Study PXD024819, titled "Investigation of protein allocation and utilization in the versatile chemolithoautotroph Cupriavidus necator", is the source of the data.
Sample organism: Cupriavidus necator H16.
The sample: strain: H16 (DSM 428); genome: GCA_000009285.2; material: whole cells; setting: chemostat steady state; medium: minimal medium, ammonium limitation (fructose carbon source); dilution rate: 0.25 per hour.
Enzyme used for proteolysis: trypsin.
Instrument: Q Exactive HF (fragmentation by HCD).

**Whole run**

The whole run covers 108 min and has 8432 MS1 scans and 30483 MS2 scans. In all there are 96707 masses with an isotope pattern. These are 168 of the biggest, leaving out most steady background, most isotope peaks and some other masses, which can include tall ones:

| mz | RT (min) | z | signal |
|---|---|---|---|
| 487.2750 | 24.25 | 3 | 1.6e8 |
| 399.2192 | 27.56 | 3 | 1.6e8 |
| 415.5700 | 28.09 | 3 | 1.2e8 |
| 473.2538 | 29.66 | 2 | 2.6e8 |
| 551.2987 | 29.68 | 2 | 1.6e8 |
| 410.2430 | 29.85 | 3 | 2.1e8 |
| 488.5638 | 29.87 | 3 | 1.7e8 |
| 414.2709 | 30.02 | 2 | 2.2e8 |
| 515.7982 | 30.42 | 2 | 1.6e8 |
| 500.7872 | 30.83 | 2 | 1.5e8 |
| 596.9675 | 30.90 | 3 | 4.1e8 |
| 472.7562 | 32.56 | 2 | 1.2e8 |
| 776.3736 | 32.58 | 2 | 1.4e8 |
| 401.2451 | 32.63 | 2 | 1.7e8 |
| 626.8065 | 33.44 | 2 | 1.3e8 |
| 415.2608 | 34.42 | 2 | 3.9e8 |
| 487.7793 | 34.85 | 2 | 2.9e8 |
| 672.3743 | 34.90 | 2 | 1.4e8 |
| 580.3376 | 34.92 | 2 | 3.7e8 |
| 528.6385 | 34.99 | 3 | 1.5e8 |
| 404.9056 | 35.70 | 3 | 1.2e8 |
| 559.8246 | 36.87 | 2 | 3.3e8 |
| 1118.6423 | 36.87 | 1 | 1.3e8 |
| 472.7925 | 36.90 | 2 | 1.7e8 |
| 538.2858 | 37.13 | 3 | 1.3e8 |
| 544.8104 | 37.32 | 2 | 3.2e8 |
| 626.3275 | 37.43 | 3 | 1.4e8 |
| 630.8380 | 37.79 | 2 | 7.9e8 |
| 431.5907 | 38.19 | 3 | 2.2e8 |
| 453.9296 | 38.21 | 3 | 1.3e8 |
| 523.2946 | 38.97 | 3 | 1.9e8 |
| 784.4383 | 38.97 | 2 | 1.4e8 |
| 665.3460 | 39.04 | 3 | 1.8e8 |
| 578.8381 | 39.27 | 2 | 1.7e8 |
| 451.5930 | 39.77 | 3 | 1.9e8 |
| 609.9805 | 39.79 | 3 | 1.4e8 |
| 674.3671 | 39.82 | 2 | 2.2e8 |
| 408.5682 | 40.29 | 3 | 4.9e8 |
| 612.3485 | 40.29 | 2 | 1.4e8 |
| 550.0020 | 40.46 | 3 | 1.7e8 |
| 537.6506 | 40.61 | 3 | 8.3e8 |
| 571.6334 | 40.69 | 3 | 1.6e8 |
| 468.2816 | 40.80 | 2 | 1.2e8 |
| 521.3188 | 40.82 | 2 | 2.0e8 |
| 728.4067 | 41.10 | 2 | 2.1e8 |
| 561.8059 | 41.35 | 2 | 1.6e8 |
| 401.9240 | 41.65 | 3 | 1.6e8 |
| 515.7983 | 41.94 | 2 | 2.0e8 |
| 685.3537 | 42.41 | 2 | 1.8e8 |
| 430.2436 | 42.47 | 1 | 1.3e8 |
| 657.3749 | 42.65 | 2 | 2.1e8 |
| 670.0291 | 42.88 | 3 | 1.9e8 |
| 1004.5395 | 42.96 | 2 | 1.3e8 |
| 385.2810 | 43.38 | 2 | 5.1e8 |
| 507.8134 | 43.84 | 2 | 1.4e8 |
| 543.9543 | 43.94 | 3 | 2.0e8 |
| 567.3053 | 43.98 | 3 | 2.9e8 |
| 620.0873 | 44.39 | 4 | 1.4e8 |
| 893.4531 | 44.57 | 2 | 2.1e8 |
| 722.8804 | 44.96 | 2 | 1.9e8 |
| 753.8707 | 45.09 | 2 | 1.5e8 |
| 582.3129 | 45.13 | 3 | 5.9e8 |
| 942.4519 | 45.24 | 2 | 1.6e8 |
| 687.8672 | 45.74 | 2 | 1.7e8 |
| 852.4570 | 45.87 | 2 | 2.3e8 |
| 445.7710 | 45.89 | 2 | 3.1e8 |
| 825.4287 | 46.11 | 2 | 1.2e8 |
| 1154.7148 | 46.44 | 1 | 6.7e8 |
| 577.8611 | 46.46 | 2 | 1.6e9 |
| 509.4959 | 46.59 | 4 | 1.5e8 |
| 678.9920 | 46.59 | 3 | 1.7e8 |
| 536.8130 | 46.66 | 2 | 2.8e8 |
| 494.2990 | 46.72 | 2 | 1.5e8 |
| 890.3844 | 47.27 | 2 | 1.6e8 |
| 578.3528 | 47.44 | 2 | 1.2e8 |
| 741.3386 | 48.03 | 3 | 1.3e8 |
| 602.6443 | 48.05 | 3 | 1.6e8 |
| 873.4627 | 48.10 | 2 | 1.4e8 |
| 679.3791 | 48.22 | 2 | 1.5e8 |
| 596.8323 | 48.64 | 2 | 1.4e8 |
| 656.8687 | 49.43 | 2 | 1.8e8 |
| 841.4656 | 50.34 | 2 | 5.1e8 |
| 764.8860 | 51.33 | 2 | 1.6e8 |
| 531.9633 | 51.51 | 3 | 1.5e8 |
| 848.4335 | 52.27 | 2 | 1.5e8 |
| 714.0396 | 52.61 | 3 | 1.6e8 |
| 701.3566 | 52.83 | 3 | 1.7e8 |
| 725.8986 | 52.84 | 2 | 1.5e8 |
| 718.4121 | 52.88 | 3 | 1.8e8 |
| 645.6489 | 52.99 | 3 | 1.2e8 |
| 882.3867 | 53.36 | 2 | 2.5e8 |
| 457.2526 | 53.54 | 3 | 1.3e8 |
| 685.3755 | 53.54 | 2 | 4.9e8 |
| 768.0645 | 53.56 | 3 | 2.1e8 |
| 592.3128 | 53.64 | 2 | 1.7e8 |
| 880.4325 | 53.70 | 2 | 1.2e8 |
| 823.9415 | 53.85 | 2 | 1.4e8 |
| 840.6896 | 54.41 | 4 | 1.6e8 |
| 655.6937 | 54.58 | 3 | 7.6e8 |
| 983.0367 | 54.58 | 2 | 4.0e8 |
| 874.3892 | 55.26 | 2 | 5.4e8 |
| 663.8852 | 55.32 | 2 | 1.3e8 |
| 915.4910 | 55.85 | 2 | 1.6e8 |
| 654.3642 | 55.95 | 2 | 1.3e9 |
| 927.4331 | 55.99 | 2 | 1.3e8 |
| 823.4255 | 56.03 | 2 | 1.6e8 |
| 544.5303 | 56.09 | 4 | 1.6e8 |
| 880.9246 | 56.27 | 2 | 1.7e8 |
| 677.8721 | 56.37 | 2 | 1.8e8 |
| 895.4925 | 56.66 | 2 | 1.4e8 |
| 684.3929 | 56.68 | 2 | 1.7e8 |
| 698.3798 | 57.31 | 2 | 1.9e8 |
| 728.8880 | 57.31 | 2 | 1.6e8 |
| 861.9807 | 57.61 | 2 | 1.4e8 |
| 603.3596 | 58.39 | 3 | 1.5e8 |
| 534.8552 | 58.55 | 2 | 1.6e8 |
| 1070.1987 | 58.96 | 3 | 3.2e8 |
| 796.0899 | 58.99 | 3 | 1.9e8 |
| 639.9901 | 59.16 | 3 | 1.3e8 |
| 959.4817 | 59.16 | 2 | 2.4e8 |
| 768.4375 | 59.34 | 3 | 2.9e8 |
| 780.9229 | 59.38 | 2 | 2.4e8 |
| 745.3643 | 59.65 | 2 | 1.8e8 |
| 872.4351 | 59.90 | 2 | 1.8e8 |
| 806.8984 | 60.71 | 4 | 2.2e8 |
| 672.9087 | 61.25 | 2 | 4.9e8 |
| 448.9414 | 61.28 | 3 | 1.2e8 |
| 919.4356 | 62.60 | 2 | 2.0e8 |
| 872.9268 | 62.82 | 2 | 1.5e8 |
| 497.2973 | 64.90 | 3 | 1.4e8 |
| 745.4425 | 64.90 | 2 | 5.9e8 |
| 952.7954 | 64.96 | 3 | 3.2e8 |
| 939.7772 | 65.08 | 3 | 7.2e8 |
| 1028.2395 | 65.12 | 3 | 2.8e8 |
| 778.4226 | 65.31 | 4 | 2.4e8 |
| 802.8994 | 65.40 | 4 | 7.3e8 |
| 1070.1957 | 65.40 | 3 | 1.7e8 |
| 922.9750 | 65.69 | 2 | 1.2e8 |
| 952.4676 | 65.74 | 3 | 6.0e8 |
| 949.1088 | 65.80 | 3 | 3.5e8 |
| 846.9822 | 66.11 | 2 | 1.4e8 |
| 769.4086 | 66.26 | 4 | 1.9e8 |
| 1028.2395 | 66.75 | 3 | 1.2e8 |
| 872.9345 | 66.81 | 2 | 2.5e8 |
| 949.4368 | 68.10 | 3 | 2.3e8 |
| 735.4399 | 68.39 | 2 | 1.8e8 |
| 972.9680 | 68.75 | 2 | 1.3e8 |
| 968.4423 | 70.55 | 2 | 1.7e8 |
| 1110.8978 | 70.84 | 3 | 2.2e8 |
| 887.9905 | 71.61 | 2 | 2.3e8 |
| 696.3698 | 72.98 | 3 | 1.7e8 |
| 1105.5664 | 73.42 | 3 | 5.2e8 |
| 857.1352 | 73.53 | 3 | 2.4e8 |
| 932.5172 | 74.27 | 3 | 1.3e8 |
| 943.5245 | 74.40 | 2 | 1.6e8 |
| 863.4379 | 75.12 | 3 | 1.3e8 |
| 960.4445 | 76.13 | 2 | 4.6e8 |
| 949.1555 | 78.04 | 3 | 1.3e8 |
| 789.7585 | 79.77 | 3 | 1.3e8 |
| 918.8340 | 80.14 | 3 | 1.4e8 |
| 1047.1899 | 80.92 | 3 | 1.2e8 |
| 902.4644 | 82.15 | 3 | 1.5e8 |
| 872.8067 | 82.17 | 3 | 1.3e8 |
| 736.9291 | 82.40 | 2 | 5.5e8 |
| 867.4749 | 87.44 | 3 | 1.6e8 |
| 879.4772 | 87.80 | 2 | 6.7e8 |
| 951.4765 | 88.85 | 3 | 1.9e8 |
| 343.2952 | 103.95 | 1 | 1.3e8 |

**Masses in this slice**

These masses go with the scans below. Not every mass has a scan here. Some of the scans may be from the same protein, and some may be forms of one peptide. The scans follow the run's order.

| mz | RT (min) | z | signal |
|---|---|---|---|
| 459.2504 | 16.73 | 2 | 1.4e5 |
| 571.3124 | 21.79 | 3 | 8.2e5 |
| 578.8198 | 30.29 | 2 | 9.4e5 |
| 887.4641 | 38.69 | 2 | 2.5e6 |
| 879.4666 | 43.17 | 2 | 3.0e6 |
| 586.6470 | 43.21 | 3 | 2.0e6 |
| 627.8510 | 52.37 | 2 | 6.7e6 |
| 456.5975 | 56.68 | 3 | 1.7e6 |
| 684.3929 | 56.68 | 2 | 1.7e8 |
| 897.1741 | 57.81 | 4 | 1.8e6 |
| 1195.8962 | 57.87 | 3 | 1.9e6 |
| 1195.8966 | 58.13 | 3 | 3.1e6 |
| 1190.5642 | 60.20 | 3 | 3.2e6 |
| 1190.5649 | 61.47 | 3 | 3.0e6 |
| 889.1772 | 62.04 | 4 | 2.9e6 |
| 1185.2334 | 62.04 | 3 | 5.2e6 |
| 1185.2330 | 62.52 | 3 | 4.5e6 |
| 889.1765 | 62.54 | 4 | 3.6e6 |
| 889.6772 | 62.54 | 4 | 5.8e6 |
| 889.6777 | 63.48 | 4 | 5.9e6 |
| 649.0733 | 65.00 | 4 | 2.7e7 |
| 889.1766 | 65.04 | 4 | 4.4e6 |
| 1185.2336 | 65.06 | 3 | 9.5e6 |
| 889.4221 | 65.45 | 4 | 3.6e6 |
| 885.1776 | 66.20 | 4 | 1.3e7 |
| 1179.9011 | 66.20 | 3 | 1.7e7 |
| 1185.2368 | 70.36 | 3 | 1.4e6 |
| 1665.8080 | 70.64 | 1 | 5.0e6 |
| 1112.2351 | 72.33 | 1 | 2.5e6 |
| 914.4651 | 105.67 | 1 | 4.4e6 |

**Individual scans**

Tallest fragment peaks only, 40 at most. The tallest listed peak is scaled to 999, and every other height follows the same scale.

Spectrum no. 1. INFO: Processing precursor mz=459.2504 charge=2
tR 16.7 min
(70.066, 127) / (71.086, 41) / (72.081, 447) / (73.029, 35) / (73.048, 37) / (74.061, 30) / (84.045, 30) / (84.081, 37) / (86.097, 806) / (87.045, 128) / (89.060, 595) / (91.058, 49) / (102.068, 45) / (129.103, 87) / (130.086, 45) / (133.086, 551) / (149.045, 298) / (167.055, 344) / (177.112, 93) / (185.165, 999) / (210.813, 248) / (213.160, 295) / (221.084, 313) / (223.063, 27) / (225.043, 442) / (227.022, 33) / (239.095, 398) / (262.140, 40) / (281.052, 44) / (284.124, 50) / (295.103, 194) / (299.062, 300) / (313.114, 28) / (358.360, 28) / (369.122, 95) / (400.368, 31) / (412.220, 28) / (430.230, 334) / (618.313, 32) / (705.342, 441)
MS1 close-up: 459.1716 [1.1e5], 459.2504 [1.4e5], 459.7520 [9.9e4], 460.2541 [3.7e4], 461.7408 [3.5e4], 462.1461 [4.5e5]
Labelled peaks: 262.140 y2 +DK | 430.230 y4 +PA | 618.313 y6 +ST | 705.342 y7 +S | 213.160 b2 +LV | 129.103 y1-H2O | 130.086 y1-NH3 | 412.220 y4-H2O | 185.165 a2 | 284.124 internal PAD | 70.066 immonium P | 72.081 immonium V | 74.061 immonium T | 84.081 immonium K-NH3 | 86.097 immonium L/I
Rank 1: LVSSTPADK
Confidence: 98%

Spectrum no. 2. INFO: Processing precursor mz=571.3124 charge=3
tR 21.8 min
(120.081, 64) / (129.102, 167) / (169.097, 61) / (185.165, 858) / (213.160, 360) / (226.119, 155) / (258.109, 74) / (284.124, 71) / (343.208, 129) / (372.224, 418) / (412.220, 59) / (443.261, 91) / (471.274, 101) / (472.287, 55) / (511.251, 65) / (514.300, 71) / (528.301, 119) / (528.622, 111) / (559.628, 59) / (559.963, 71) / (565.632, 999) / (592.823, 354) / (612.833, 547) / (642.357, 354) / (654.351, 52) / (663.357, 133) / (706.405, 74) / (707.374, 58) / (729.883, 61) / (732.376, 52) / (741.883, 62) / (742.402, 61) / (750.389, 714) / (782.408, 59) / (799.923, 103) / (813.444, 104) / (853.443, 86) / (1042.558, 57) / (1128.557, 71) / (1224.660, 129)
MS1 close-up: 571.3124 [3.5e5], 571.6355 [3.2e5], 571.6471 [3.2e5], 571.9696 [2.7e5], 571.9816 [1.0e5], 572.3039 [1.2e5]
Labelled peaks: 372.224 y3 +PQK | 443.261 y4 +A | 514.300 y5 +A | 742.402 y7 +EV | 813.444 y8 +A | 471.274 y9++ +K | 1224.660 y12 +PAD | 612.833 y12++ | 663.357 y13++ +T | 750.389 y15++ +SS | 799.923 y16++ +V | 213.160 b2 +LV | 129.102 y1-H2O | 654.351 y13-H2O++ | 741.883 y15-NH3++ | 185.165 a2 | 565.632 precursor-NH3+++ | 169.097 internal PA | 226.119 internal PQ | 284.124 internal PAD | 412.220 internal PADK
Rank 1: LVSSTPADKAEVAAPQK
Confidence: 99%

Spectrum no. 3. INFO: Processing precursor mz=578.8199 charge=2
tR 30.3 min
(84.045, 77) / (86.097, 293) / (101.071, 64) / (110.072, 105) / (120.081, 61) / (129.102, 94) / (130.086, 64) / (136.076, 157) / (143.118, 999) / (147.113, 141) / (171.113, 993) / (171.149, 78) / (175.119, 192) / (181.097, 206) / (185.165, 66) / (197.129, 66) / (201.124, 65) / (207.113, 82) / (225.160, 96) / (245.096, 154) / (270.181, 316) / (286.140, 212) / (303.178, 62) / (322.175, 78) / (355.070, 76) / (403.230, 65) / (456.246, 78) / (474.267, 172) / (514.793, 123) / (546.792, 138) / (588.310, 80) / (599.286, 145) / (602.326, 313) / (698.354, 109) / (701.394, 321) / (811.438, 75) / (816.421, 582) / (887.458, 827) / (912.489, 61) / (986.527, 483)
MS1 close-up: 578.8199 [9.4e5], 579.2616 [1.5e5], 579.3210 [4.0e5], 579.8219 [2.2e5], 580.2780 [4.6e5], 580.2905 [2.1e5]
Labelled peaks: 175.119 y1 +R | 403.230 y3 +VE | 474.267 y4 +A | 602.326 y5 +Q | 701.394 y6 +V | 816.421 y7 +D | 887.458 y8 +A | 986.527 y9 +V | 171.113 b2 +AV | 270.181 b3 +V | 456.246 b5 +AD | 143.118 a2 | 286.140 internal VAD | 84.045 immonium E-H2O | 101.071 immonium Q
Rank 1: AVVADVQAVER
Confidence: 99%
Likely also present: M(+15.99)PTLVAM(+15.99)AYK, charge 2, m/z 578.79; its peaks: 147.113 y1 | 245.096 b2 | 599.286 y5 | 698.354 y6 | 811.438 y7 | 912.489 y8

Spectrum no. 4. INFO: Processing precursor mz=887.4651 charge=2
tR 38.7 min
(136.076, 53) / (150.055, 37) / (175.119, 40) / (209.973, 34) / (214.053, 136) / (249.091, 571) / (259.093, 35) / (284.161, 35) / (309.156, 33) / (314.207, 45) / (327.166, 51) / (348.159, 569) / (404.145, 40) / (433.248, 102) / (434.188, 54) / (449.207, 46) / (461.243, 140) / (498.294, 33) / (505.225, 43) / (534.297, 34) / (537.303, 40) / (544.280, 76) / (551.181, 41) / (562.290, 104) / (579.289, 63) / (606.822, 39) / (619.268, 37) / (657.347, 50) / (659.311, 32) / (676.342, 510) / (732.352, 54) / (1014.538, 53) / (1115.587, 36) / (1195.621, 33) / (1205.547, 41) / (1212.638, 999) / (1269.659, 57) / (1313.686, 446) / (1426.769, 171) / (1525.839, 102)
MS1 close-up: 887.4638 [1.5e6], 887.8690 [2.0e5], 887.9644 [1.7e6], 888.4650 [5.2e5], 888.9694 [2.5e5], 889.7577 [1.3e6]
Labelled peaks: 175.119 y1 +R | 579.289 y5 | 676.342 y6 +P | 1014.538 y9 +QPL | 1115.587 y10 +T | 1212.638 y11 +P | 606.822 y11++ | 1313.686 y12 +T | 657.347 y12++ | 1426.769 y13 +I | 1525.839 y14 +V | 249.091 b2 +TM(+15.99) | 348.159 b3 +V | 461.243 b4 +I | 562.290 b5 +T | 659.311 y6-NH3 | 284.161 b3-CH4SO | 498.294 b5-CH4SO | 544.280 b5-H2O | 433.248 a4 | 534.297 a5 | 309.156 internal PTQ-H2O | 314.207 internal VIT | 327.166 internal PTQ | 537.303 internal PTQPL | 136.076 immonium Y
Rank 1: TM(+15.99)VITPTQPLPPGSYR
Confidence: 99%

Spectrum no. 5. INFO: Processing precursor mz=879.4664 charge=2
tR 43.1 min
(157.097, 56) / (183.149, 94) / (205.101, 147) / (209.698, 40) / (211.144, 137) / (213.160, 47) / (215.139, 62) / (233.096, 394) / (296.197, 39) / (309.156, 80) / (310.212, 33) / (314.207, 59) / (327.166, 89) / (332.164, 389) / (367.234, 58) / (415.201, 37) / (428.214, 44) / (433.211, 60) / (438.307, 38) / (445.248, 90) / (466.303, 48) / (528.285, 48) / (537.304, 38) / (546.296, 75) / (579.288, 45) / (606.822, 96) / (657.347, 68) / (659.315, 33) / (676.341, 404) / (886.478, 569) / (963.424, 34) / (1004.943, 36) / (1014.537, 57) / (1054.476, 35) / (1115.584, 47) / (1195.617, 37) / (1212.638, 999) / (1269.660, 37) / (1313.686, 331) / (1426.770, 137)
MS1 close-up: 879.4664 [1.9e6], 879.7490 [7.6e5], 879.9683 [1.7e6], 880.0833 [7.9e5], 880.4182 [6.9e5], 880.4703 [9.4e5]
Relative to scan 4, this peptide measures about 16.00 Da lighter. Shared peaks include scan 4's y6, y9, y10, y11, y11++, y12, y12++ and y13. Shifted by that mass: that scan's b2 to 233.096, b3 to 332.164, b4 to 445.248, b5 to 546.296.
Labelled peaks: 579.288 y5 | 676.341 y6 +P | 886.478 y8 +PL | 1014.537 y9 +Q | 1115.584 y10 +T | 1212.638 y11 +P | 606.822 y11++ | 1313.686 y12 +T | 657.347 y12++ | 1426.770 y13 +I | 233.096 b2 +TM | 332.164 b3 +V | 445.248 b4 +I | 546.296 b5 +T | 659.315 y6-NH3 | 1195.617 y11-NH3 | 528.285 b5-H2O | 205.101 a2 | 183.149 internal PL-CO | 211.144 internal PL | 213.160 internal VI | 215.139 internal IT | 296.197 internal VIT-H2O | 309.156 internal PTQ-H2O | 314.207 internal VIT | 327.166 internal PTQ | 428.214 internal TPTQ | 537.304 internal PTQPL
Rank 1: TMVITPTQPLPPGSYR
Confidence: 99%

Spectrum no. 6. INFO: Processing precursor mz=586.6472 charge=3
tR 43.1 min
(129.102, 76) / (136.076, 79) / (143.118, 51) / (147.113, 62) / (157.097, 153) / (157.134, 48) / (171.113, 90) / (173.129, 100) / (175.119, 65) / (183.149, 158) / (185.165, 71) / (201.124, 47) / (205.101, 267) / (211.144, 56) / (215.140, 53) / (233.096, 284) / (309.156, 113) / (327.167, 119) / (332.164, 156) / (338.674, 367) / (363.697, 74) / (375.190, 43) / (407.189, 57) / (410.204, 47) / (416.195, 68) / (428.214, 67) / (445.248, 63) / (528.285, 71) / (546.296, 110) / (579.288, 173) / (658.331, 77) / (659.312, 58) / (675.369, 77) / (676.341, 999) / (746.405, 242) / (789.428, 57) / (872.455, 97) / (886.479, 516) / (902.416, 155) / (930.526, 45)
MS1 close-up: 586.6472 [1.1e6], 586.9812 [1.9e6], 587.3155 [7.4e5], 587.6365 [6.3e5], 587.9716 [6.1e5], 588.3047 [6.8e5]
Same neutral mass as scan 5, at another charge and at about the same time. The peaks in common include scan 5's b2, b3, b4, b5, y5, y6 and y8.
Labelled peaks: 175.119 y1 +R | 579.288 y5 | 676.341 y6 +P | 338.674 y6++ | 789.428 y7 +L | 886.479 y8 +P | 233.096 b2 +TM | 332.164 b3 +V | 445.248 b4 +I | 546.296 b5 +T | 872.455 b8 +PTQ | 658.331 y6-H2O | 659.312 y6-NH3 | 528.285 b5-H2O | 205.101 a2 | 183.149 internal PL-CO | 211.144 internal PL | 215.140 internal IT | 309.156 internal PTQ-H2O | 327.167 internal PTQ | 428.214 internal TPTQ | 136.076 immonium Y
Rank 1: TMVITPTQPLPPGSYR
Confidence: 99%
Likely also present: AGLHGFTM(+15.99)ALAQEVATK, charge 3, m/z 587.64; its peaks: 147.113 y1 | 675.369 y6 | 746.405 y7 | 902.416 b9 | 930.526 y9

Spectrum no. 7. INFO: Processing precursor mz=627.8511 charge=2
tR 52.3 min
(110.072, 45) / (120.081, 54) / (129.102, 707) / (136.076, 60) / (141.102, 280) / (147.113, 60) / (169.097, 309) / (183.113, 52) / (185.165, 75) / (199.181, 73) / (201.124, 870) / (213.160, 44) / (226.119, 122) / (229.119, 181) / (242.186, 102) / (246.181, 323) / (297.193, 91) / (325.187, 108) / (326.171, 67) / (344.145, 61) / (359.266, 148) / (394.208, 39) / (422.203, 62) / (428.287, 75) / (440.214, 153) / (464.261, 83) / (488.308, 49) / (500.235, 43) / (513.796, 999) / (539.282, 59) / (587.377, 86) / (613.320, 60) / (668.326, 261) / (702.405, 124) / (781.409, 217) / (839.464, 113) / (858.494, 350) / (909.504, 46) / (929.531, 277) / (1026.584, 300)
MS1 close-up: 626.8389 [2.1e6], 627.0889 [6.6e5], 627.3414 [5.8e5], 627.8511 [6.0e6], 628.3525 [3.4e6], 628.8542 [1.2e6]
Labelled peaks: 246.181 y2 +KV | 359.266 y3 +I | 488.308 y4 +E | 587.377 y5 +V | 702.405 y6 +D | 858.494 y8 +GV | 929.531 y9 +A | 1026.584 y10 +P | 513.796 y10++ | 229.119 b2 +DL | 326.171 b3 +P | 668.326 b7 | 201.124 a2 | 141.102 internal PA-CO | 169.097 internal PA | 226.119 internal PAG | 242.186 internal IK | 325.187 internal PAGV | 344.145 internal DVE | 440.214 internal PAGVD | 539.282 internal PAGVDV
Rank 1: DLPAGVDVEIKV
Confidence: 99%

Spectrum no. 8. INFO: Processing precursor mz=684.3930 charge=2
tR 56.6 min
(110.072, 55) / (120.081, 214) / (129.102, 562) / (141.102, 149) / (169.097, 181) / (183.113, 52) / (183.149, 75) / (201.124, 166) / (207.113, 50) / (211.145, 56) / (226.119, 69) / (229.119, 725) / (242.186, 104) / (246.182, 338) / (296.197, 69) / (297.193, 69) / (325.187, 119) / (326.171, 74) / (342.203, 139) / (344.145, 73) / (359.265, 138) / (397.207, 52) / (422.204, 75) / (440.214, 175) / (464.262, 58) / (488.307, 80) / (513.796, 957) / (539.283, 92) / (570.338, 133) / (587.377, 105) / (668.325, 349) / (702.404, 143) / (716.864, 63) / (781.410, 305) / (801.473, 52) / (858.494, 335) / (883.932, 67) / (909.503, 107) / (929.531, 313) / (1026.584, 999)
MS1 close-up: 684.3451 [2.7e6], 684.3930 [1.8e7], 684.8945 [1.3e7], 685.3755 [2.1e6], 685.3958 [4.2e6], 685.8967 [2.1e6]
Against scan 7, the neutral mass is about 113.08 Da heavier. Recurring here: scan 7's y3, y4, y5, y6, y8, y9, y10 and y10++. Moved by the same mass: scan 7's b2 to 342.203 (b3 here), b7 to 781.410 (b8 here).
Labelled peaks: 246.182 y2 +KV | 359.265 y3 +I | 488.307 y4 +E | 587.377 y5 +V | 702.404 y6 +D | 801.473 y7 +V | 858.494 y8 +G | 929.531 y9 +A | 1026.584 y10 +P | 513.796 y10++ | 570.338 y11++ +L | 229.119 b2 +LD | 342.203 b3 +L | 781.410 b8 | 201.124 a2 | 141.102 internal PA-CO | 169.097 internal PA | 183.149 internal LP-CO | 211.145 internal LP | 226.119 internal PAG | 242.186 internal IK | 325.187 internal PAGV | 326.171 internal DLP | 344.145 internal DVE | 397.207 internal DLPA | 440.214 internal PAGVD | 539.283 internal PAGVDV
Rank 1: LDLPAGVDVEIKV
Confidence: 99%

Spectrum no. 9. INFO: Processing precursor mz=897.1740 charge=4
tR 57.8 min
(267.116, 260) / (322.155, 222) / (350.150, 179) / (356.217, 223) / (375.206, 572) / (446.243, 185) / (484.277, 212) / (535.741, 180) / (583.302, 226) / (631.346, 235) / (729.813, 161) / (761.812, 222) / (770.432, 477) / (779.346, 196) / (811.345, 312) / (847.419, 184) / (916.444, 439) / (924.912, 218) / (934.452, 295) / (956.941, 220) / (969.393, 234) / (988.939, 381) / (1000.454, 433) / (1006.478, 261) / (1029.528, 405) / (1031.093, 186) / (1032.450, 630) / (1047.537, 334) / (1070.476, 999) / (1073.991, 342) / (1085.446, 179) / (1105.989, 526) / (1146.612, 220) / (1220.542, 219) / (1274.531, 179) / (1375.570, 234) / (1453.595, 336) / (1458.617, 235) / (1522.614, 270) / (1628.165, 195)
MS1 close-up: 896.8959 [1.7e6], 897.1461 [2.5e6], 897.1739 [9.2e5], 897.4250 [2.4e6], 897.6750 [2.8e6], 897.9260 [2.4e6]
Labelled peaks: 375.206 y3 +PMK | 446.243 y4 +A | 583.302 y5 +H | 1070.476 y10 | 535.741 y10++ | 1522.614 y14 | 761.812 y14++ | 811.345 y15++ +V | 924.912 y17++ +NL | 988.939 y19++ +GA | 1032.450 y20++ +S | 1105.989 y21++ +F | 1220.542 y23++ +TQ | 356.217 b3 +IEL | 484.277 b4 +Q | 631.346 b5 +F | 847.419 b7 +SE | 934.452 b8 +S | 1047.537 b9 +L | 1146.612 b10 +V | 1006.478 y10-CH4SO | 1458.617 y14-CH4SO | 729.813 y14-CH4SO++ | 779.346 y15-CH4SO++ | 956.941 y19-CH4SO++ | 1000.454 y20-CH4SO++ | 1073.991 y21-CH4SO++ | 916.444 b8-H2O | 1029.528 b9-H2O
Rank 1: IELQFSESLVTQFSGANLVMTGM(+31.99)PGM(+15.99)ADHAPMK
Confidence: 45%
Other candidates: IELQFSESLVTQFSGANLVM(+31.99)TGMPGM(+15.99)ADHAPMK (40%); none of these (15%)

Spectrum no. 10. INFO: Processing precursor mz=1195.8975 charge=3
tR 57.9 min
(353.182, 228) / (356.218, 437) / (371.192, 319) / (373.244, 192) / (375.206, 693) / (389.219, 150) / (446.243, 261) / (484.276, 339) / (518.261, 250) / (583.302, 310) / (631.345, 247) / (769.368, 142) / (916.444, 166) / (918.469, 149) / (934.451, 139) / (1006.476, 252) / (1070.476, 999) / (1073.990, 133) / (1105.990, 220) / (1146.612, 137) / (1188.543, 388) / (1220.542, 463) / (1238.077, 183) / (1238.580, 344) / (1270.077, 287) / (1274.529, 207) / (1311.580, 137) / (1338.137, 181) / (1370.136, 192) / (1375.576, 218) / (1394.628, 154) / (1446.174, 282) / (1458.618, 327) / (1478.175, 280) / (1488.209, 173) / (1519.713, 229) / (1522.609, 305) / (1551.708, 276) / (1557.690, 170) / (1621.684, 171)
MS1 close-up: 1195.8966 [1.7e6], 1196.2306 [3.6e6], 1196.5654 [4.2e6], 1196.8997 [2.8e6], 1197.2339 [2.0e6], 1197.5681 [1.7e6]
Labelled peaks: 375.206 y3 +PMK | 446.243 y4 +A | 583.302 y5 +H | 769.368 y7 +AD | 1070.476 y10 +PGM(+15.99) | 1522.609 y14 | 1621.684 y15 +V | 1105.990 y21++ | 1220.542 y23++ +TQ | 1270.077 y24++ +V | 1370.136 y26++ +SL | 1478.175 y28++ +SE | 1551.708 y29++ +F | 356.218 b3 +IEL | 484.276 b4 +Q | 631.345 b5 +F | 934.451 b8 +SES | 1146.612 b10 +LV | 1006.476 y10-CH4SO | 1458.618 y14-CH4SO | 1557.690 y15-CH4SO | 1073.990 y21-CH4SO++ | 1188.543 y23-CH4SO++ | 1238.077 y24-CH4SO++ | 1338.137 y26-CH4SO++ | 1446.174 y28-CH4SO++ | 1519.713 y29-CH4SO++ | 916.444 b8-H2O | 353.182 internal ELQ-H2O | 371.192 internal ELQ | 389.219 internal LQF | 518.261 internal ELQF | 1238.580 y24-CH4SO++ isotope
Rank 1: IELQFSESLVTQFSGANLVMTGM(+31.99)PGM(+15.99)ADHAPMK
Confidence: 45%
Other candidates: IELQFSESLVTQFSGANLVM(+15.99)TGM(+31.99)PGMADHAPMK (25%); IELQFSESLVTQFSGANLVM(+15.99)TGMPGM(+31.99)ADHAPMK (15%); none of these (15%)

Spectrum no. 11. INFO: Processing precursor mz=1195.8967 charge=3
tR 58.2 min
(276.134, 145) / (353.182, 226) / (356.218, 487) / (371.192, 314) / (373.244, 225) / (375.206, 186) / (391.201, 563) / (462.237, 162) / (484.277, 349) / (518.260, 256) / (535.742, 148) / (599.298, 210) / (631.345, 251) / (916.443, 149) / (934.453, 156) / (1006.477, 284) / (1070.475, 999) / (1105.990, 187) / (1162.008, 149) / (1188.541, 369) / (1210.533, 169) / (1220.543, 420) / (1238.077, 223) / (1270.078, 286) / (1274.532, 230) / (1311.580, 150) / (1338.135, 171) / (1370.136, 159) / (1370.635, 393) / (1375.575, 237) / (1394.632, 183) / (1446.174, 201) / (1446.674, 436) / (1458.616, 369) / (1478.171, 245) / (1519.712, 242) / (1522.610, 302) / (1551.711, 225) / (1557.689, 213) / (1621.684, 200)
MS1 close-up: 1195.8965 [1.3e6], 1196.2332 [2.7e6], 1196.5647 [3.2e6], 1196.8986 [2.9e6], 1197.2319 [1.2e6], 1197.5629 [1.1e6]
Labelled peaks: 391.201 y3 +PM(+15.99)K | 462.237 y4 +A | 599.298 y5 +H | 1070.475 y10 | 535.742 y10++ | 1522.610 y14 | 1621.684 y15 +V | 1105.990 y21++ | 1220.543 y23++ +TQ | 1270.078 y24++ +V | 1370.136 y26++ +SL | 1478.171 y28++ +SE | 1551.711 y29++ +F | 356.218 b3 +IEL | 484.277 b4 +Q | 631.345 b5 +F | 934.453 b8 +SES | 1006.477 y10-CH4SO | 1458.616 y14-CH4SO | 1557.689 y15-CH4SO | 1188.541 y23-CH4SO++ | 1238.077 y24-CH4SO++ | 1338.135 y26-CH4SO++ | 1446.174 y28-CH4SO++ | 1519.712 y29-CH4SO++ | 916.443 b8-H2O | 276.134 internal QF | 353.182 internal ELQ-H2O | 371.192 internal ELQ | 518.260 internal ELQF | 1370.635 y26++ isotope | 1446.674 y28-CH4SO++ isotope
Rank 1: IELQFSESLVTQFSGANLVMTGM(+31.99)PGMADHAPM(+15.99)K
Confidence: 20%
Other candidates: IELQFSESLVTQFSGANLVM(+31.99)TGMPGMADHAPM(+15.99)K (20%); none of these (60%)

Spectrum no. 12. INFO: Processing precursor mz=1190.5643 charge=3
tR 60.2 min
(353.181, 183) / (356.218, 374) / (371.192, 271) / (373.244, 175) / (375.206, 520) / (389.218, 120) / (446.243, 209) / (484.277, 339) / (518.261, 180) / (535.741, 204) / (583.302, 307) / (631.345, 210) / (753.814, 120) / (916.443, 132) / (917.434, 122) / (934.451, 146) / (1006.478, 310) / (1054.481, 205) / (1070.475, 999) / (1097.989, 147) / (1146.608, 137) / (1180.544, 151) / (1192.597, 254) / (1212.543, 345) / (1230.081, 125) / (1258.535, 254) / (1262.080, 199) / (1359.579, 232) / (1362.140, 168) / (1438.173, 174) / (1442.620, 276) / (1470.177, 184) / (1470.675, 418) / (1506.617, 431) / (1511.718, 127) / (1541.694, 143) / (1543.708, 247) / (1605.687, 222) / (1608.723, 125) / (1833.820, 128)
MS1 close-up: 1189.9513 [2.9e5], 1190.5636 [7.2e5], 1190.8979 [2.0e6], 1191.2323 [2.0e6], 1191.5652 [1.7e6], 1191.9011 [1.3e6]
Labelled peaks: 375.206 y3 +PMK | 446.243 y4 +A | 583.302 y5 +H | 1070.475 y10 | 535.741 y10++ | 1258.535 y12 +GM | 1359.579 y13 +T | 1506.617 y14 +M(+15.99) | 753.814 y14++ | 1605.687 y15 +V | 1097.989 y21++ | 1212.543 y23++ +TQ | 1262.080 y24++ +V | 1362.140 y26++ +SL | 1470.177 y28++ +SE | 1543.708 y29++ +F | 356.218 b3 +IEL | 484.277 b4 +Q | 631.345 b5 +F | 934.451 b8 +SES | 1146.608 b10 +LV | 1006.478 y10-CH4SO | 1442.620 y14-CH4SO | 1541.694 y15-CH4SO | 1180.544 y23-CH4SO++ | 1230.081 y24-CH4SO++ | 1438.173 y28-CH4SO++ | 1511.718 y29-CH4SO++ | 916.443 b8-H2O | 353.181 internal ELQ-H2O | 371.192 internal ELQ | 389.218 internal LQF | 518.261 internal ELQF | 1470.675 y28++ isotope
Rank 1: IELQFSESLVTQFSGANLVM(+15.99)TGMPGM(+15.99)ADHAPMK
Confidence: 95%

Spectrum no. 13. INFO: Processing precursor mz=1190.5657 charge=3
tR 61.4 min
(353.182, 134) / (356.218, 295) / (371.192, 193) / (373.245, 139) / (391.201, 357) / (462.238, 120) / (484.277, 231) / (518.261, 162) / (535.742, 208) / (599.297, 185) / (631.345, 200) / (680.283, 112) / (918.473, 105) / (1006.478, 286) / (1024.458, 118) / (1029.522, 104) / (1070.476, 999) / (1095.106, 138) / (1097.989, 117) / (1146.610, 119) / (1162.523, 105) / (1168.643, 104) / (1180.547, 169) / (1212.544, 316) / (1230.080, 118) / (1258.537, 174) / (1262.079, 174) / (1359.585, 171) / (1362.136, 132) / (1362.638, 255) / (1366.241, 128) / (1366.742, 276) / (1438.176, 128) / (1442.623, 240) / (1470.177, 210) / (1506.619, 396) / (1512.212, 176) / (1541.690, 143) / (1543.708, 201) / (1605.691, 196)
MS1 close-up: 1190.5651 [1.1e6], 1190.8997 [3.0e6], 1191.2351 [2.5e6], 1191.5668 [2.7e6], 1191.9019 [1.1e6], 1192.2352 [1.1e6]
Same precursor as scan 12. A modification may sit on another residue here, which would move the fragments between the two sites. Recurring here: that scan's y14, y15, y21++, y23++, y24++, y26++, y28++ and y29++.
Labelled peaks: 391.201 y3 +PM(+15.99)K | 462.238 y4 +A | 599.297 y5 +H | 1070.476 y10 | 535.742 y10++ | 1258.537 y12 +GM | 1359.585 y13 +T | 1506.619 y14 +M(+15.99) | 1605.691 y15 +V | 1024.458 y20++ | 1097.989 y21++ +F | 1212.544 y23++ +TQ | 1262.079 y24++ +V | 1362.136 y26++ +SL | 1470.177 y28++ +SE | 1543.708 y29++ +F | 356.218 b3 +IEL | 484.277 b4 +Q | 631.345 b5 +F | 1146.610 b10 | 1006.478 y10-CH4SO | 1442.623 y14-CH4SO | 1541.690 y15-CH4SO | 1180.547 y23-CH4SO++ | 1230.080 y24-CH4SO++ | 1438.176 y28-CH4SO++ | 1029.522 b9-H2O | 353.182 internal ELQ-H2O | 371.192 internal ELQ | 518.261 internal ELQF | 1362.638 y26++ isotope
Rank 1: IELQFSESLVTQFSGANLVM(+15.99)TGMPGMADHAPM(+15.99)K
Confidence: 98%

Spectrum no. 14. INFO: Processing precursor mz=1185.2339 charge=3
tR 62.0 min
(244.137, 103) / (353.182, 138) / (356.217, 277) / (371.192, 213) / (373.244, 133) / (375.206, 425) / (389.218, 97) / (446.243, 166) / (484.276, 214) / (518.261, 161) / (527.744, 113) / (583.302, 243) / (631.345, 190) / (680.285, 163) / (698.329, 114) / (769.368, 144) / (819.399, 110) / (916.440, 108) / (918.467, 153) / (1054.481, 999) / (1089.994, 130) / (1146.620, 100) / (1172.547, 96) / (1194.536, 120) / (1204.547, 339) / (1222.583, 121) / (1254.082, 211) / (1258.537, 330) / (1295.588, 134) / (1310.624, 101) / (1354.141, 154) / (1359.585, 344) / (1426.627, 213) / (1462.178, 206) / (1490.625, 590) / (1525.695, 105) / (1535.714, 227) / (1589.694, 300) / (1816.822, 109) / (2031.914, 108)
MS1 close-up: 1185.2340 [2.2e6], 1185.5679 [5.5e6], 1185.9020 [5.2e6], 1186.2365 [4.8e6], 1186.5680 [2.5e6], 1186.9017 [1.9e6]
Compared with scan 12, this peptide measures about 15.99 Da lighter. Recurring here: that scan's b3, b4, b5, y3, y4, y5, y12 and y13. Moved by the same mass, divided by the ion's charge: that scan's y10 to 1054.481, y10++ to 527.744, y14 to 1490.625, y15 to 1589.694, y21++ to 1089.994.
Labelled peaks: 375.206 y3 +PMK | 446.243 y4 +A | 583.302 y5 +H | 698.329 y6 +D | 769.368 y7 +A | 1054.481 y10 +PGM | 527.744 y10++ | 1258.537 y12 +GM(+15.99) | 1359.585 y13 +T | 1490.625 y14 +M | 1589.694 y15 +V | 1816.822 y17 +NL | 2031.914 y20 +SGA | 1089.994 y21++ +F | 1204.547 y23++ +TQ | 1254.082 y24++ +V | 1310.624 y25++ +L | 1354.141 y26++ +S | 1462.178 y28++ +SE | 1535.714 y29++ +F | 356.217 b3 +IEL | 484.276 b4 +Q | 631.345 b5 +F | 1194.536 y12-CH4SO | 1295.588 y13-CH4SO | 1426.627 y14-CH4SO | 1525.695 y15-CH4SO | 1172.547 y23-CH4SO++ | 916.440 b8-H2O | 353.182 internal ELQ-H2O | 371.192 internal ELQ | 389.218 internal LQF | 518.261 internal ELQF
Rank 1: IELQFSESLVTQFSGANLVMTGM(+15.99)PGMADHAPMK
Confidence: 99%

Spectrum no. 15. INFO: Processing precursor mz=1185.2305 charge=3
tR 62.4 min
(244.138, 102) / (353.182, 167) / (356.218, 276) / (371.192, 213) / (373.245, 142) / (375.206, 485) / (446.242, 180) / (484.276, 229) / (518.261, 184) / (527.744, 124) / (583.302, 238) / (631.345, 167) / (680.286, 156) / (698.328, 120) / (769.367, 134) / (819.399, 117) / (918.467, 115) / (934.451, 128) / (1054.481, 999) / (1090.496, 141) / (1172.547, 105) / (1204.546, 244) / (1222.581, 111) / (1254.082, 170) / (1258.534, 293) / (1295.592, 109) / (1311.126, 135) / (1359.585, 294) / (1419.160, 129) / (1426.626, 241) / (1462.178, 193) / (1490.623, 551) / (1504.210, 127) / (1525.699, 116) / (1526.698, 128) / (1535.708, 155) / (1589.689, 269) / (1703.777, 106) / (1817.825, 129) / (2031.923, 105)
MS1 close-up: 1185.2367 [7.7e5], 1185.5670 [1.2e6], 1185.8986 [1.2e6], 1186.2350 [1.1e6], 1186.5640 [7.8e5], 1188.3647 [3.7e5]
The same precursor as scan 14 and at about the same time. Shared peaks include that scan's y13, y14, y15, y20, y23++, y24++, y28++ and y29++.
Labelled peaks: 375.206 y3 +PMK | 446.242 y4 +A | 583.302 y5 +H | 698.328 y6 +D | 769.367 y7 +A | 1054.481 y10 +PGM | 527.744 y10++ | 1258.534 y12 +GM(+15.99) | 1359.585 y13 +T | 1490.623 y14 +M | 1589.689 y15 +V | 2031.923 y20 | 1204.546 y23++ +TQF | 1254.082 y24++ +V | 1462.178 y28++ | 1535.708 y29++ +F | 356.218 b3 +IEL | 484.276 b4 +Q | 631.345 b5 +F | 934.451 b8 +SES | 1295.592 y13-CH4SO | 1426.626 y14-CH4SO | 1525.699 y15-CH4SO | 1172.547 y23-CH4SO++ | 1526.698 y29-H2O++ | 353.182 internal ELQ-H2O | 371.192 internal ELQ | 518.261 internal ELQF
Rank 1: IELQFSESLVTQFSGANLVMTGM(+15.99)PGMADHAPMK
Confidence: 99%

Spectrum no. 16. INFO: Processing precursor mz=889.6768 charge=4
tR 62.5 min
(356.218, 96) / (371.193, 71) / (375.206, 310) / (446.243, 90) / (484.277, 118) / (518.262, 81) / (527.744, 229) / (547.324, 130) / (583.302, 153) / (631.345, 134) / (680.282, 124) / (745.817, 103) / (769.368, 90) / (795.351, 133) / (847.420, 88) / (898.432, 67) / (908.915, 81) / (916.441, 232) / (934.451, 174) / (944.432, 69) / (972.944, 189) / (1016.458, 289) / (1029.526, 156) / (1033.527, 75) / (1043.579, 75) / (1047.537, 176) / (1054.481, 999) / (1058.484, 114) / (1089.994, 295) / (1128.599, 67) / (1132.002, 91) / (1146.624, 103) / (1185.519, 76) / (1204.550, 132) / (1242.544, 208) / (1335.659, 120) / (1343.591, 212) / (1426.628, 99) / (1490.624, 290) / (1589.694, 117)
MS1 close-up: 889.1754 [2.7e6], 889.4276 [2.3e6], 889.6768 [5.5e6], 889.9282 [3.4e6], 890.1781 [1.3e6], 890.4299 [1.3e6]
Labelled peaks: 375.206 y3 +PMK | 446.243 y4 +A | 583.302 y5 +H | 769.368 y7 +AD | 1054.481 y10 +PGM | 527.744 y10++ | 1185.519 y11 +M | 1242.544 y12 +G | 1343.591 y13 +T | 1490.624 y14 +M(+15.99) | 745.817 y14++ | 1589.694 y15 +V | 795.351 y15++ | 908.915 y17++ +NL | 944.432 y18++ +A | 972.944 y19++ +G | 1016.458 y20++ +S | 1089.994 y21++ +F | 1204.550 y23++ +TQ | 356.218 b3 +IEL | 484.277 b4 +Q | 631.345 b5 +F | 847.420 b7 +SE | 934.451 b8 +S | 1047.537 b9 +L | 1426.628 y14-CH4SO | 916.441 b8-H2O | 1029.526 b9-H2O | 1128.599 b10-H2O | 371.193 internal ELQ | 518.262 internal ELQF
Rank 1: IELQFSESLVTQFSGANLVM(+15.99)TGMPGMADHAPMK as its M+2 isotope
Confidence: 99%

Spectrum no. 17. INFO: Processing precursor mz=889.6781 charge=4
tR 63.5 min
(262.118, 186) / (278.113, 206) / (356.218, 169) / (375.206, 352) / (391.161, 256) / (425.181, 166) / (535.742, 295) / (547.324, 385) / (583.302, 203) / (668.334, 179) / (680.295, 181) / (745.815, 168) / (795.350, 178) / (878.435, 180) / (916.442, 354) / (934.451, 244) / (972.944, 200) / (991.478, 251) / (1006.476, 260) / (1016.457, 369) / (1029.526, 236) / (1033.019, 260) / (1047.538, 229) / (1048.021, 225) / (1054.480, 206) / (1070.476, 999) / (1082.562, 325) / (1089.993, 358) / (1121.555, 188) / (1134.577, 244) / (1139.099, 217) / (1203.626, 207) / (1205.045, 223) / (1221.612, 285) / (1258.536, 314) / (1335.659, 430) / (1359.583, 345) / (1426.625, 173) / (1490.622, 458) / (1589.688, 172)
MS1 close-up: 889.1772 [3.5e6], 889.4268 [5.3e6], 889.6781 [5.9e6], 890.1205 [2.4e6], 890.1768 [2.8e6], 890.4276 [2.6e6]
Labelled peaks: 375.206 y3 +PMK | 583.302 y5 +HA | 1070.476 y10 | 535.742 y10++ | 1258.536 y12 +GM | 1359.583 y13 +T | 680.295 y13++ | 1490.622 y14 +M | 745.815 y14++ | 1589.688 y15 +V | 795.350 y15++ | 972.944 y19++ | 1016.457 y20++ +S | 1089.993 y21++ +F | 356.218 b3 +IEL | 934.451 b8 | 1047.538 b9 +L | 1006.476 y10-CH4SO | 1426.625 y14-CH4SO | 916.442 b8-H2O | 1029.526 b9-H2O
Rank 1: IELQFSESLVTQFSGANLVMTGMPGM(+15.99)ADHAPMK as its M+2 isotope
Confidence: 85%
Other candidates: none of these (15%)

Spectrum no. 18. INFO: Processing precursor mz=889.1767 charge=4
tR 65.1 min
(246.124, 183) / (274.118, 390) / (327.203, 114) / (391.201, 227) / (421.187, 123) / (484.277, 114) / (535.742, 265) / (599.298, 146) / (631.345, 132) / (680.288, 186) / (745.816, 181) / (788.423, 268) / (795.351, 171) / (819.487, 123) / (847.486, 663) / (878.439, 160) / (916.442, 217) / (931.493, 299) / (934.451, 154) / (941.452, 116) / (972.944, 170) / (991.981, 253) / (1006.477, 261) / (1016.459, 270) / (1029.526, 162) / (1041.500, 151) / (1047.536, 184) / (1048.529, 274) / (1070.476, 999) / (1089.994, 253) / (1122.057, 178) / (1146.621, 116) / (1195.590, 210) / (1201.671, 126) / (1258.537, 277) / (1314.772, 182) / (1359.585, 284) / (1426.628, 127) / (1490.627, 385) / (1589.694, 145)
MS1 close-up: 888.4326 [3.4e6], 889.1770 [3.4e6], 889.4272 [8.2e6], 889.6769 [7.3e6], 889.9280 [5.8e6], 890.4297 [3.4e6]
Same neutral mass as scan 14, in a different charge state, but 3 min later. A modification may sit on another residue here, which would move the fragments between the two sites. Recurring here: that scan's b4, b5, y12, y13, y14, y15 and y21++.
Labelled peaks: 391.201 y3 +PM(+15.99)K | 599.298 y5 +HA | 1070.476 y10 | 535.742 y10++ | 1258.537 y12 +GM | 1359.585 y13 +T | 1490.627 y14 +M | 745.816 y14++ | 1589.694 y15 +V | 795.351 y15++ | 972.944 y19++ | 1016.459 y20++ +S | 1089.994 y21++ +F | 484.277 b4 | 631.345 b5 +F | 934.451 b8 +SES | 1047.536 b9 +L | 327.203 y3-CH4SO | 1006.477 y10-CH4SO | 1426.628 y14-CH4SO | 916.442 b8-H2O | 1029.526 b9-H2O
Rank 1: IELQFSESLVTQFSGANLVMTGMPGMADHAPM(+15.99)K
Confidence: 90%

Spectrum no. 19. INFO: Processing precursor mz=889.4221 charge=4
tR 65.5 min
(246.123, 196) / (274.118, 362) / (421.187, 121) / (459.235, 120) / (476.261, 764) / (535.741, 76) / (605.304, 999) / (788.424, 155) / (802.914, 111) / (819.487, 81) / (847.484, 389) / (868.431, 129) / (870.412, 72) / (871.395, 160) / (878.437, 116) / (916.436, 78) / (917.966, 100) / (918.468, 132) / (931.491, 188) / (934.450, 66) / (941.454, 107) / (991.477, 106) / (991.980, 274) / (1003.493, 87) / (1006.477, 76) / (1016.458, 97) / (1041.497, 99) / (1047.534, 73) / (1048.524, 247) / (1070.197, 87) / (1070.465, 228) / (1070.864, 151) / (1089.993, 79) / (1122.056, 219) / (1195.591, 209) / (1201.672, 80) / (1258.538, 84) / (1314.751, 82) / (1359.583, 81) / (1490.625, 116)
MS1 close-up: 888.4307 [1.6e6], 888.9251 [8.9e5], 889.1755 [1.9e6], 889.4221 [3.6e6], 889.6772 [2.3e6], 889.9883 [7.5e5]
Compared with scan 14, the neutral mass is about 0.98 Da heavier. Recurring here: scan 14's y12, y13, y14 and y21++.
Labelled peaks: 1070.465 y10 | 535.741 y10++ | 1258.538 y12 +GM | 1359.583 y13 +T | 1490.625 y14 +M | 1016.458 y20++ | 1089.993 y21++ +F | 934.450 b8 | 1047.534 b9 +L | 1006.477 y10-CH4SO | 916.436 b8-H2O
Rank 1: IELQFSESLVTQ(+0.98)FSGANLVMTGMPGMADHAPM(+15.99)K
Confidence: 70%
Other candidates: IELQFSESLVTQFSGANLVMTGMPGM(+15.99)ADHAPMK as its M+1 isotope (10%); IELQFSESLVTQFSGANLVMTGMPGMADHAPM(+15.99)K as its M+1 isotope (5%); none of these (15%)

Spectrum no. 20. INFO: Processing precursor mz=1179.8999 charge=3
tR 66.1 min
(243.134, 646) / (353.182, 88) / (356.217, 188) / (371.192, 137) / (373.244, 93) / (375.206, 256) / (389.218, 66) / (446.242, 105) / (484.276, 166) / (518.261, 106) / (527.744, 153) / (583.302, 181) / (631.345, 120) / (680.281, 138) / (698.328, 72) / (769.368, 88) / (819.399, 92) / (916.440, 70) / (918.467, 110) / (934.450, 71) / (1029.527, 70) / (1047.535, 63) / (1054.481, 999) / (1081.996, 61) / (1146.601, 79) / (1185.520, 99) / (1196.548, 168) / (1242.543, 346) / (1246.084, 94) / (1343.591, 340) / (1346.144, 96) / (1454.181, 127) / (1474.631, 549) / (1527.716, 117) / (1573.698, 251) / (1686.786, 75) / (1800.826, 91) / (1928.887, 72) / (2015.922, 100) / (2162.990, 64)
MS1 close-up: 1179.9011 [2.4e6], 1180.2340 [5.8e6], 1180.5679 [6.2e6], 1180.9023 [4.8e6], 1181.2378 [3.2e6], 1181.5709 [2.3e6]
Compared with scan 15, the neutral mass is about 15.99 Da lighter. The peaks in common include that scan's b8, y3, y4, y5, y6, y7, y10 and y10++. Moved by the same mass: scan 15's y12 to 1242.543, y13 to 1343.591, y14 to 1474.631, y15 to 1573.698, y20 to 2015.922.
Labelled peaks: 375.206 y3 +PMK | 446.242 y4 +A | 583.302 y5 +H | 698.328 y6 +D | 769.368 y7 +A | 1054.481 y10 +PGM | 527.744 y10++ | 1185.520 y11 +M | 1242.543 y12 +G | 1343.591 y13 +T | 1474.631 y14 +M | 1573.698 y15 +V | 1686.786 y16 +L | 1800.826 y17 +N | 1928.887 y19 +GA | 2015.922 y20 +S | 2162.990 y21 +F | 1081.996 y21++ | 1196.548 y23++ +TQ | 1246.084 y24++ +V | 1346.144 y26++ +SL | 1454.181 y28++ +SE | 1527.716 y29++ +F | 243.134 b2 +IE | 356.217 b3 +L | 484.276 b4 +Q | 631.345 b5 +F | 934.450 b8 +SES | 1047.535 b9 +L | 1146.601 b10 +V | 916.440 b8-H2O | 1029.527 b9-H2O | 353.182 internal ELQ-H2O | 371.192 internal ELQ | 389.218 internal LQF | 518.261 internal ELQF
Rank 1: IELQFSESLVTQFSGANLVMTGMPGMADHAPMK
Confidence: 99%

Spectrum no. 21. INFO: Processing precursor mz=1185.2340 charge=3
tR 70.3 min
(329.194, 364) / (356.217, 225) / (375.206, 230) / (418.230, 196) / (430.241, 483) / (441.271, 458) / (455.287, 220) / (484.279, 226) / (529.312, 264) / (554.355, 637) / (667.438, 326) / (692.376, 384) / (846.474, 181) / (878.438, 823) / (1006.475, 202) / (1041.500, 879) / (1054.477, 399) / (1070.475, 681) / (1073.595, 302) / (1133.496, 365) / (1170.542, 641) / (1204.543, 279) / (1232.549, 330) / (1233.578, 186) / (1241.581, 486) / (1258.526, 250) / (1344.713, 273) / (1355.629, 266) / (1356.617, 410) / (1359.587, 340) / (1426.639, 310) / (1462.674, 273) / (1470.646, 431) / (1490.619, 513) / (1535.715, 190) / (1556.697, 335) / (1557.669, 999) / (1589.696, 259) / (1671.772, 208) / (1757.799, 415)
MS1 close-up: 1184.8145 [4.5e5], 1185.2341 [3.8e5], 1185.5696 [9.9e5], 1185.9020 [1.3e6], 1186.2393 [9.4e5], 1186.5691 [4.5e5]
The same precursor as scan 14, but 8 min later. A modification may sit on another residue here, which would move the fragments between the two sites. The peaks in common include that scan's b4, y3, y12, y13, y14, y15, y23++ and y29++.
Labelled peaks: 375.206 y3 +PMK | 1070.475 y10 | 1258.526 y12 +GM | 1359.587 y13 +T | 1490.619 y14 +M | 1589.696 y15 +V | 1204.543 y23++ | 1535.715 y29++ | 356.217 b3 +IEL | 484.279 b4 +Q | 1006.475 y10-CH4SO
Rank 1: IELQFSESLVTQFSGANLVMTGMPGM(+15.99)ADHAPMK
Confidence: 55%
Other candidates: IELQFSESLVTQFSGANLVMTGM(+15.99)PGMADHAPMK (30%); none of these (15%)

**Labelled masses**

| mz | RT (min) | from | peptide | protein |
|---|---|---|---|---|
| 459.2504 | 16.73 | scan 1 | LVSSTPADK | copC |
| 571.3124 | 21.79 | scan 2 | LVSSTPADKAEVAAPQK | copC |
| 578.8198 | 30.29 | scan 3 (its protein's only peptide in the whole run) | AVVADVQAVER | Lrp/AsnC family transcriptional regulator (Q0K1N5) (rests on one peptide) |
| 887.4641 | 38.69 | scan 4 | TM(+15.99)VITPTQPLPPGSYR | copC |
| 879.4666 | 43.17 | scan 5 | TMVITPTQPLPPGSYR | copC |
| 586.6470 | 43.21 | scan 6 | TMVITPTQPLPPGSYR | copC |
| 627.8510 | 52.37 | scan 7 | DLPAGVDVEIKV | rpsJ |
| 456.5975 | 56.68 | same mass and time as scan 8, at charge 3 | LDLPAGVDVEIKV | rpsJ |
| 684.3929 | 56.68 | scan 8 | LDLPAGVDVEIKV | rpsJ |
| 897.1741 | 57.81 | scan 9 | IELQFSESLVTQFSGANLVMTGM(+31.99)PGM(+15.99)ADHAPMK (site uncertain) | copC |
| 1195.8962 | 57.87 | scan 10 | IELQFSESLVTQFSGANLVMTGM(+31.99)PGM(+15.99)ADHAPMK (site uncertain) | copC |
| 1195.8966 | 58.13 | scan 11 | IELQFSESLVTQFSGANLVMTGM(+31.99)PGMADHAPM(+15.99)K (only a guess) | copC, if the peptide is right |
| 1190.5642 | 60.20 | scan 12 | IELQFSESLVTQFSGANLVM(+15.99)TGMPGM(+15.99)ADHAPMK | copC |
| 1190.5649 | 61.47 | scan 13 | IELQFSESLVTQFSGANLVM(+15.99)TGMPGMADHAPM(+15.99)K | copC |
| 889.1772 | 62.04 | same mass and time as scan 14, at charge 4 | IELQFSESLVTQFSGANLVMTGM(+15.99)PGMADHAPMK | copC |
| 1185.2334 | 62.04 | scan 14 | IELQFSESLVTQFSGANLVMTGM(+15.99)PGMADHAPMK | copC |
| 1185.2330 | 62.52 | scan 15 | IELQFSESLVTQFSGANLVMTGM(+15.99)PGMADHAPMK | copC |
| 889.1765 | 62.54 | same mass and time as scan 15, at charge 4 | IELQFSESLVTQFSGANLVMTGM(+15.99)PGMADHAPMK | copC |
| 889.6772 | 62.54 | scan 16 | IELQFSESLVTQFSGANLVM(+15.99)TGMPGMADHAPMK as its M+2 isotope | copC |
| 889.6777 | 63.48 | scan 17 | IELQFSESLVTQFSGANLVMTGMPGM(+15.99)ADHAPMK as its M+2 isotope | copC |
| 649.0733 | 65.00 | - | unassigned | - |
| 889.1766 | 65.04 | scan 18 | IELQFSESLVTQFSGANLVMTGMPGMADHAPM(+15.99)K | copC |
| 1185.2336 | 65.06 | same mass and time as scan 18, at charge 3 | IELQFSESLVTQFSGANLVMTGMPGMADHAPM(+15.99)K | copC |
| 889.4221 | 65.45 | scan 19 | IELQFSESLVTQ(+0.98)FSGANLVMTGMPGMADHAPM(+15.99)K (modification uncertain) | copC |
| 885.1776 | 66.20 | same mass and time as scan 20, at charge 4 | IELQFSESLVTQFSGANLVMTGMPGMADHAPMK | copC |
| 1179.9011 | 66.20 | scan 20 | IELQFSESLVTQFSGANLVMTGMPGMADHAPMK | copC |
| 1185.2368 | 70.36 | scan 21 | IELQFSESLVTQFSGANLVMTGMPGM(+15.99)ADHAPMK (site uncertain) | copC |
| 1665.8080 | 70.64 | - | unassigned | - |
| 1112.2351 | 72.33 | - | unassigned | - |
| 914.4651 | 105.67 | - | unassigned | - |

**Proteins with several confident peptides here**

- Scans 1, 2, 4, 5, 6, 9, 10, 12, 13, 14, 15, 16, 17, 18, 19, 20 and 21: 4 peptides of Copper homeostasis periplasmic binding protein CopC (copC, Q0JZ59). These scans cover residues 29-78 and 91-106 of its 128 residues. Scan 11 may belong here too.
- Scans 7 and 8: 2 peptides of Small ribosomal subunit protein uS10 (rpsJ, Q0K613). These scans cover residues 90-102 of its 102 residues.